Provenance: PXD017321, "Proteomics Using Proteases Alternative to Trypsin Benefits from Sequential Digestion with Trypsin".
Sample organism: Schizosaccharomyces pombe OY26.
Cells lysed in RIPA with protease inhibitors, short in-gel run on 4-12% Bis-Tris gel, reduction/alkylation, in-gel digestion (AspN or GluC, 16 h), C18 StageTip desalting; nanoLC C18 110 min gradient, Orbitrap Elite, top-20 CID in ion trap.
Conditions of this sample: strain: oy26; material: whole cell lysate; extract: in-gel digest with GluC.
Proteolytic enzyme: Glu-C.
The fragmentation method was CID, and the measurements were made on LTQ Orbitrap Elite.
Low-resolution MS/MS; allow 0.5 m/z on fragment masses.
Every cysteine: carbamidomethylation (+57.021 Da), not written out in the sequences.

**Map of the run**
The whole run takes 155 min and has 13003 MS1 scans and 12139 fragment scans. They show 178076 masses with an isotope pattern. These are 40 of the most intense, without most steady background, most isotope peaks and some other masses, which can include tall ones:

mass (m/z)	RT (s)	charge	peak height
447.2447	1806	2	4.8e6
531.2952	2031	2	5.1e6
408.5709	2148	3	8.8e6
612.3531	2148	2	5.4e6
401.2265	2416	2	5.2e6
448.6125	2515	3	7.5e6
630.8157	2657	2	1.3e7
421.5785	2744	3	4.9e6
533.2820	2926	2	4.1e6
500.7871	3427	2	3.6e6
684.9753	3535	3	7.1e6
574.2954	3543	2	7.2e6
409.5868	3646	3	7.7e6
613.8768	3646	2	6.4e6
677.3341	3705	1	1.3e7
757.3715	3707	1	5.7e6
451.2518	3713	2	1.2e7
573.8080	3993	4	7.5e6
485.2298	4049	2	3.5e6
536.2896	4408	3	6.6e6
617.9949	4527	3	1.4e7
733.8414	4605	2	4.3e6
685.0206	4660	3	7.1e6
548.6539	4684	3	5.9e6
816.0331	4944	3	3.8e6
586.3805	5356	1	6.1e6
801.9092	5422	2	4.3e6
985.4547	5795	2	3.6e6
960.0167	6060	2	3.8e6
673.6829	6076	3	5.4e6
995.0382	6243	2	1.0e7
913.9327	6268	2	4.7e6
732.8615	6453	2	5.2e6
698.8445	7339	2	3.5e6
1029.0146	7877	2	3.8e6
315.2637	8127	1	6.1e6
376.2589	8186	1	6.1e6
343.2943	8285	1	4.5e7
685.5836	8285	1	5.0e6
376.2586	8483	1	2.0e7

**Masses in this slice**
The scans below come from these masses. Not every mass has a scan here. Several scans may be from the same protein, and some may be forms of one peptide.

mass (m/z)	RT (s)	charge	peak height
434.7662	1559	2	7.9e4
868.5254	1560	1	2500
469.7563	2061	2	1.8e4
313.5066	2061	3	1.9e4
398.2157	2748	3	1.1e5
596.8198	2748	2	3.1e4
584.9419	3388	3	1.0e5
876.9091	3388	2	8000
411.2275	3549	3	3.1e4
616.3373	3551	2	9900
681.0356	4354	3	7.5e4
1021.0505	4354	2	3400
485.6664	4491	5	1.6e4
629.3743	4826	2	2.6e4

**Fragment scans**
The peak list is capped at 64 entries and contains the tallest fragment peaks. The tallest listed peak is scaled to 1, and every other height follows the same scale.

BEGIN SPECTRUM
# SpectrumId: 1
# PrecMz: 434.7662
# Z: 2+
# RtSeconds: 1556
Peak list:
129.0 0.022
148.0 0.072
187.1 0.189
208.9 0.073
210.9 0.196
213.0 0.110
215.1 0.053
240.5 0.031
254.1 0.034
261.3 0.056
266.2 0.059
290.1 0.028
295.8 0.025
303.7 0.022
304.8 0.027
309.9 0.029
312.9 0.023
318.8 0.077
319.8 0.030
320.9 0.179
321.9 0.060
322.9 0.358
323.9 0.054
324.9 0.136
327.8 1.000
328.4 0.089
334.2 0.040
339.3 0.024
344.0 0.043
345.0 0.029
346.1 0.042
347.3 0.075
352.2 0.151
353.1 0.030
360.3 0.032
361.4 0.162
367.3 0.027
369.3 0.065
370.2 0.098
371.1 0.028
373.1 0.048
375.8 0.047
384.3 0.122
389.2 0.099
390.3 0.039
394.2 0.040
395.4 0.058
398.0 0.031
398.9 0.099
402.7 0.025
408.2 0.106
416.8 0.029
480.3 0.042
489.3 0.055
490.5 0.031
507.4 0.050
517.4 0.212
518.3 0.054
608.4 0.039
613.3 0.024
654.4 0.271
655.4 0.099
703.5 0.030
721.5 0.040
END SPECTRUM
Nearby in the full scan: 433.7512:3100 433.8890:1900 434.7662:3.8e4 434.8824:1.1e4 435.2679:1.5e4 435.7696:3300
Match: TLHKKIE
P(correct): 99%
Also possible: none in contention
Protein: V-type proton ATPase catalytic subunit A (vma1, P31406)
Fragment ions: 187.1 = a2+, 215.1 = b2+, 261.3 = y2+, 327.8 = y5++, 334.2 = b3-H2O+, 352.2 = b3+, 353.1 = b3+ iso1, 361.4 = b6++, 384.3 = y6++, 389.2 = y3+, 480.3 = b4+, 517.4 = y4+, 518.3 = y4+ iso1, 608.4 = b5+, 654.4 = y5+, 655.4 = y5+ iso1, 703.5 = b6-H2O+, 721.5 = b6+

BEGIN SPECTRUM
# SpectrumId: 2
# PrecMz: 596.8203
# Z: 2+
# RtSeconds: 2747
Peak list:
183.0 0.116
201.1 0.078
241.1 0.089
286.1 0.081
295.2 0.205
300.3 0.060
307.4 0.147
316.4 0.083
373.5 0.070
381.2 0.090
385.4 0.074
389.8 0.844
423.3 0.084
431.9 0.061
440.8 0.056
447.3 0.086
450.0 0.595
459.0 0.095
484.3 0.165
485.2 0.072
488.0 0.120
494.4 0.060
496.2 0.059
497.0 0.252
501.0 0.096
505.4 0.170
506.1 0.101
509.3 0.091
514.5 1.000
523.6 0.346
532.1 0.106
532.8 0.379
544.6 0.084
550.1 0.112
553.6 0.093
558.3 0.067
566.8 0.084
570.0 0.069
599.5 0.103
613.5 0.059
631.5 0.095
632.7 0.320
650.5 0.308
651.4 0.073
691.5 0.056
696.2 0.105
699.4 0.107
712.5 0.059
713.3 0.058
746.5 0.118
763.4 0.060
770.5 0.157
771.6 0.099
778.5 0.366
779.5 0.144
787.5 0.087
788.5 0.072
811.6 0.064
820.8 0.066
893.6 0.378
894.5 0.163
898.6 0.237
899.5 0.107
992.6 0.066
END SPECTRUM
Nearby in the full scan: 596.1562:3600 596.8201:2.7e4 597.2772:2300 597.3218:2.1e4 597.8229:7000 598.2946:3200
Match: [+42.0106]-SAVDKRAKFE
P(correct): 99%
Also possible: none in contention
Protein: Farnesyl pyrophosphate synthase (fps1, O14230)
Fragment ions: 183.0 = b2-H2O+, 201.1 = b2+, 295.2 = y2+, 300.3 = b3+, 389.8 = y6++, 423.3 = y3+, 447.3 = y7++, 450.0 = b8++, 494.4 = y4+, 497.0 = y8++, 523.6 = b9++ or y9-H2O++, 650.5 = y5+, 651.4 = y5+ iso1, 699.4 = b6+, 770.5 = b7+, 771.6 = b7+ iso1, 778.5 = y6+, 779.5 = y6+ iso1, 893.6 = y7+, 894.5 = y7+ iso1, 898.6 = b8+, 899.5 = b8+ iso1, 992.6 = y8+

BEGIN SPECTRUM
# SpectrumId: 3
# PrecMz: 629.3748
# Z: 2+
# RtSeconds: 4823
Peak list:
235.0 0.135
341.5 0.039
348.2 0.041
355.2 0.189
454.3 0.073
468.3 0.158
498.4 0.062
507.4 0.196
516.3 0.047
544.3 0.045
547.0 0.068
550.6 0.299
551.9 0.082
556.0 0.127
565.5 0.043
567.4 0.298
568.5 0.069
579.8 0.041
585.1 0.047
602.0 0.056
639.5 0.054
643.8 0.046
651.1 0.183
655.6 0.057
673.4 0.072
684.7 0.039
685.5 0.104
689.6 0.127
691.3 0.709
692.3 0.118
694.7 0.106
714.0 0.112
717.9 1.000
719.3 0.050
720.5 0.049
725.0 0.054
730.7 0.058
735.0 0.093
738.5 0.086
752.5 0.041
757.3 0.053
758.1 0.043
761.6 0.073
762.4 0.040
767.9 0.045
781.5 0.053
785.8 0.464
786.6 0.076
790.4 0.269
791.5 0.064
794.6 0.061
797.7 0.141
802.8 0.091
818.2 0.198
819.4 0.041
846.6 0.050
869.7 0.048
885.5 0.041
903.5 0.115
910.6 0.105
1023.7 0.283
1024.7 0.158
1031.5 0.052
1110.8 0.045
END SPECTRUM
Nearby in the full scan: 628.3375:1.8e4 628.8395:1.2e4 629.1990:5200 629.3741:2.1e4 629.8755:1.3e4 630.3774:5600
Match: IIQLVGKSALSE
P(correct): 99%
Also possible: none in contention
Protein: V-type proton ATPase catalytic subunit A (vma1, P31406)
Fragment ions: 235.0 = y2+, 348.2 = y3+, 355.2 = b3+, 468.3 = b4+, 507.4 = y10-H2O++, 516.3 = y10++, 556.0 = b11++, 567.4 = b5+, 568.5 = b5+ iso1, 673.4 = y7-H2O+, 691.3 = y7+, 692.3 = y7+ iso1, 752.5 = b7+, 790.4 = y8+, 791.5 = y8+ iso1, 885.5 = y9-H2O+, 903.5 = y9+, 910.6 = b9+, 1023.7 = b10+, 1024.7 = b10+ iso1, 1031.5 = y10+, 1110.8 = b11+

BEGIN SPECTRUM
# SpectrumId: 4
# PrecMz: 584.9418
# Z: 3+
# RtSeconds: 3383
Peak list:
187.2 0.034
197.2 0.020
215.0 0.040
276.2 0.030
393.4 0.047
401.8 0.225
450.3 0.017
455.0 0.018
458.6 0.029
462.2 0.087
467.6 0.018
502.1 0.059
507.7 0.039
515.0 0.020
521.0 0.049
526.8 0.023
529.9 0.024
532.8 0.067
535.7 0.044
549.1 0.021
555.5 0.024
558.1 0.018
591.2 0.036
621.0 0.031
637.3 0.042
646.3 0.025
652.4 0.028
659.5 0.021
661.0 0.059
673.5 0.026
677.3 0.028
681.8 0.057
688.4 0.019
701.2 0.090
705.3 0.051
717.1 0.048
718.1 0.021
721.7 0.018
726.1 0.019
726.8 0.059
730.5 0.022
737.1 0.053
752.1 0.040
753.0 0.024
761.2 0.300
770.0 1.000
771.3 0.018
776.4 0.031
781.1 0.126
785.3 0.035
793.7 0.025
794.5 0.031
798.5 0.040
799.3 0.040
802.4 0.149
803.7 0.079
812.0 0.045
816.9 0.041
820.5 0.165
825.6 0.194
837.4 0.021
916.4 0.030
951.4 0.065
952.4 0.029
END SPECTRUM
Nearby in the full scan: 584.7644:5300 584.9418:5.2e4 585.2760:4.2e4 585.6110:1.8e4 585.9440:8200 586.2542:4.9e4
Match: LTSMKFENPNEGEKE
P(correct): 99%
Also possible: none in contention
Protein: V-type proton ATPase catalytic subunit A (vma1, P31406)
Fragment ions: 187.2 = a2+, 215.0 = b2+, 276.2 = y2+, 401.8 = y7++, 462.2 = y4+, 591.2 = y5+, 646.3 = b11++, 661.0 = y11++, 705.3 = y6+, 761.2 = y13-H2O++ or y13-NH3++, 770.0 = y13++, 802.4 = y7+, 820.5 = y14++, 837.4 = b7+, 916.4 = y8+, 951.4 = b8+, 952.4 = b8+ iso1

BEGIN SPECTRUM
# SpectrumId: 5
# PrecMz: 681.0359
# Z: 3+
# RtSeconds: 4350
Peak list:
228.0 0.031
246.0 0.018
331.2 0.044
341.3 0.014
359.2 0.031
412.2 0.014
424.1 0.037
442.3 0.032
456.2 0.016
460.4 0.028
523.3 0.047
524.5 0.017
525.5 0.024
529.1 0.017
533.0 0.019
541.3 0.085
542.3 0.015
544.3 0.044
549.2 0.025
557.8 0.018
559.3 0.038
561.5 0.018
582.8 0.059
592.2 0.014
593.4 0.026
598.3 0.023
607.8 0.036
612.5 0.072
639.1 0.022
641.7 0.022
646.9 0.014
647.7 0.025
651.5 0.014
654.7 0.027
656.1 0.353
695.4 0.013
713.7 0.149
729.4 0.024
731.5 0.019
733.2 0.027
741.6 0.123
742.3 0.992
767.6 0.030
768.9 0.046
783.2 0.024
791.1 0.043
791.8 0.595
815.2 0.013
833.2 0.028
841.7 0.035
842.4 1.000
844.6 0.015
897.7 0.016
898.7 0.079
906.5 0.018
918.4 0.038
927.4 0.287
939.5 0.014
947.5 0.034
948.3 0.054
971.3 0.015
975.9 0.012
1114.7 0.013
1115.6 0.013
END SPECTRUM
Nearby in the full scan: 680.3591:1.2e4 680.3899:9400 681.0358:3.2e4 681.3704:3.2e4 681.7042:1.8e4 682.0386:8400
Match: TSGLTVGDPVQRTGKPLSVE
P(correct): 99%
Also possible: none in contention
Protein: V-type proton ATPase catalytic subunit A (vma1, P31406)
Fragment ions: 228.0 = b3-H2O+, 359.2 = b4+, 442.3 = b5-H2O+, 460.4 = b5+, 541.3 = b6-H2O+, 542.3 = b6-H2O+ iso1, 544.3 = y5+, 559.3 = b6+, 656.1 = y12++, 713.7 = y13++, 729.4 = y7+, 742.3 = y14++, 791.8 = y15++, 842.4 = y16++, 927.4 = b10+ or y18++, 947.5 = b19++

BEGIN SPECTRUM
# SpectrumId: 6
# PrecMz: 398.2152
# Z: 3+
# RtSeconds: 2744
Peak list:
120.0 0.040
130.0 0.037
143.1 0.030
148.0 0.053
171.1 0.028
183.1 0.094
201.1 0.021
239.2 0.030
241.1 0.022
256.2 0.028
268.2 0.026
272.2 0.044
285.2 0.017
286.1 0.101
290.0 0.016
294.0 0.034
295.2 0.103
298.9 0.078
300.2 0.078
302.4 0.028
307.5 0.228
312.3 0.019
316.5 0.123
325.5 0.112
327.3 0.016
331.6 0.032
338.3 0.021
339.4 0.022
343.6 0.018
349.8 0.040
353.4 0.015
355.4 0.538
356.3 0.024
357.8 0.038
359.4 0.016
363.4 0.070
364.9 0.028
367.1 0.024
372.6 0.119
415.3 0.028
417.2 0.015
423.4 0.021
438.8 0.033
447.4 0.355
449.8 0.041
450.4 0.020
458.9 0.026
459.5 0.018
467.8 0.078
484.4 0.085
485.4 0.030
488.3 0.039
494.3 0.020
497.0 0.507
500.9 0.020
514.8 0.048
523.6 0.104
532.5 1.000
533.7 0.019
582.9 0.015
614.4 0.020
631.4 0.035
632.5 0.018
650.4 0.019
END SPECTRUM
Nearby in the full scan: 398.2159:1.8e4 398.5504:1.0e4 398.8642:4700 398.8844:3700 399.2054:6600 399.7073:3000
The same neutral mass as scan 2, in a different charge state and at about the same time. The peaks in common include that scan's b2+, b3+, y2+, y3+, y4+, y7++ and y8++.
Match: [+42.0106]-SAVDKRAKFE
P(correct): 99%
Also possible: none in contention
Protein: Farnesyl pyrophosphate synthase (fps1, O14230)
Fragment ions: 120.0 = imm F, 148.0 = y1+, 183.1 = b2-H2O+, 201.1 = b2+, 295.2 = y2+, 300.2 = b3+, 325.5 = y5++ or y8-H2O+++, 355.4 = y9+++, 415.3 = b4+, 423.4 = y3+, 447.4 = y7++, 494.3 = y4+, 497.0 = y8++, 523.6 = b9++ or y9-H2O++, 532.5 = y9++

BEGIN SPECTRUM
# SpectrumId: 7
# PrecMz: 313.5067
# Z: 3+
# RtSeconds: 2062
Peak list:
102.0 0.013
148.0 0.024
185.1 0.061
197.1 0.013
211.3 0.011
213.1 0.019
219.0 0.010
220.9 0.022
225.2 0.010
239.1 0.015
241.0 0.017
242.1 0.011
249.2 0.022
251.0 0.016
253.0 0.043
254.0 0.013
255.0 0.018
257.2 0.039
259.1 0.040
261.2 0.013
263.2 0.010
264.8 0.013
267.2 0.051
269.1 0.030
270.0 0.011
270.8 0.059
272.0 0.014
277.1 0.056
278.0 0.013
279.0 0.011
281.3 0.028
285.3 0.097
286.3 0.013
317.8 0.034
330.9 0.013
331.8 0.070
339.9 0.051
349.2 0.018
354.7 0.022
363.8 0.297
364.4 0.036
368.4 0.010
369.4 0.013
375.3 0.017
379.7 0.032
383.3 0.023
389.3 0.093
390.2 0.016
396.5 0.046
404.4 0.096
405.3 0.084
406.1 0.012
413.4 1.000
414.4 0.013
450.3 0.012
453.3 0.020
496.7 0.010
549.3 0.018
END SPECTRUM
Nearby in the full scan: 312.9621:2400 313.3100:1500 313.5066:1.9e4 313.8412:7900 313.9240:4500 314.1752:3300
Match: LVRVGHEE
P(correct): 99%
Also possible: none in contention
Protein: V-type proton ATPase catalytic subunit A (vma1, P31406)
Fragment ions: 148.0 = y1+, 277.1 = y2+, 331.8 = b6++, 363.8 = y6++, 404.4 = y7-H2O++, 413.4 = y7++

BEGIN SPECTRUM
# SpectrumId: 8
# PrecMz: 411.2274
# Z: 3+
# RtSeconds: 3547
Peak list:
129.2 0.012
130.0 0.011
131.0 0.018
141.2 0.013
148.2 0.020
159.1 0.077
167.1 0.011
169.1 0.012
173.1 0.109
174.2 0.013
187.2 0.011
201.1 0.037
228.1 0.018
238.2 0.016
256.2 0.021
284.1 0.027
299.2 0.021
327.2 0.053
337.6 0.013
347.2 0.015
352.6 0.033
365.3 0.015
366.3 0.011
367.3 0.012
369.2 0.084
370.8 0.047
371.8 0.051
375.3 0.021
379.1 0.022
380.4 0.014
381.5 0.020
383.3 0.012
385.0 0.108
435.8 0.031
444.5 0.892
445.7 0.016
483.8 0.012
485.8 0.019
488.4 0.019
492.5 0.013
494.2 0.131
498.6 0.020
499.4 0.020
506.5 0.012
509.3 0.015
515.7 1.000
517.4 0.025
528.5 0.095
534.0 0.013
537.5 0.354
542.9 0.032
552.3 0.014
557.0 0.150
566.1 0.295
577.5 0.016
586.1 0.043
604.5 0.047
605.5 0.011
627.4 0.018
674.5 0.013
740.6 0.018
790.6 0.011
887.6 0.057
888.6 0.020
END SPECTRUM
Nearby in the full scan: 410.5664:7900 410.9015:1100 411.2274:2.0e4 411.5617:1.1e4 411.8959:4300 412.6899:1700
Match: TGSVPWSKIKE
P(correct): 99%
Also possible: none in contention
Protein: V-type proton ATPase catalytic subunit A (vma1, P31406)
Fragment ions: 148.2 = y1+, 173.1 = b4++, 327.2 = b4-H2O+, 444.5 = y7++, 494.2 = y8++, 499.4 = y4-H2O+, 517.4 = y4+, 528.5 = y9-H2O++, 537.5 = y9++, 542.9 = b10++, 557.0 = y10-H2O++, 566.1 = y10++, 604.5 = y5+, 605.5 = y5+ iso1, 887.6 = y7+, 888.6 = y7+ iso1

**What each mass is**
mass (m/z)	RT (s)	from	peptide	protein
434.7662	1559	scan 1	TLHKKIE	vma1
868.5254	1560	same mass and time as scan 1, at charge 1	TLHKKIE	vma1
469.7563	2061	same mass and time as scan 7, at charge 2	LVRVGHEE	vma1
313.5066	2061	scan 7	LVRVGHEE	vma1
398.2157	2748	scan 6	[+42.0106]-SAVDKRAKFE	fps1
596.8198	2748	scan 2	[+42.0106]-SAVDKRAKFE	fps1
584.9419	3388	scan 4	LTSMKFENPNEGEKE	vma1
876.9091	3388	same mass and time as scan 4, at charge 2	LTSMKFENPNEGEKE	vma1
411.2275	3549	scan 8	TGSVPWSKIKE	vma1
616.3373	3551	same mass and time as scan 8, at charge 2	TGSVPWSKIKE	vma1
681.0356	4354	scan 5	TSGLTVGDPVQRTGKPLSVE	vma1
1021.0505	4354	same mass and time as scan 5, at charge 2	TSGLTVGDPVQRTGKPLSVE	vma1
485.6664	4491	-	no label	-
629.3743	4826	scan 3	IIQLVGKSALSE	vma1

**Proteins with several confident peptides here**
- Scans 1, 3, 4, 5, 7 and 8: 6 peptides of V-type proton ATPase catalytic subunit A (vma1, P31406). These scans cover residues 49-56, 77-96, 500-511, 565-575, 584-598 and 605-611 of its 619 residues.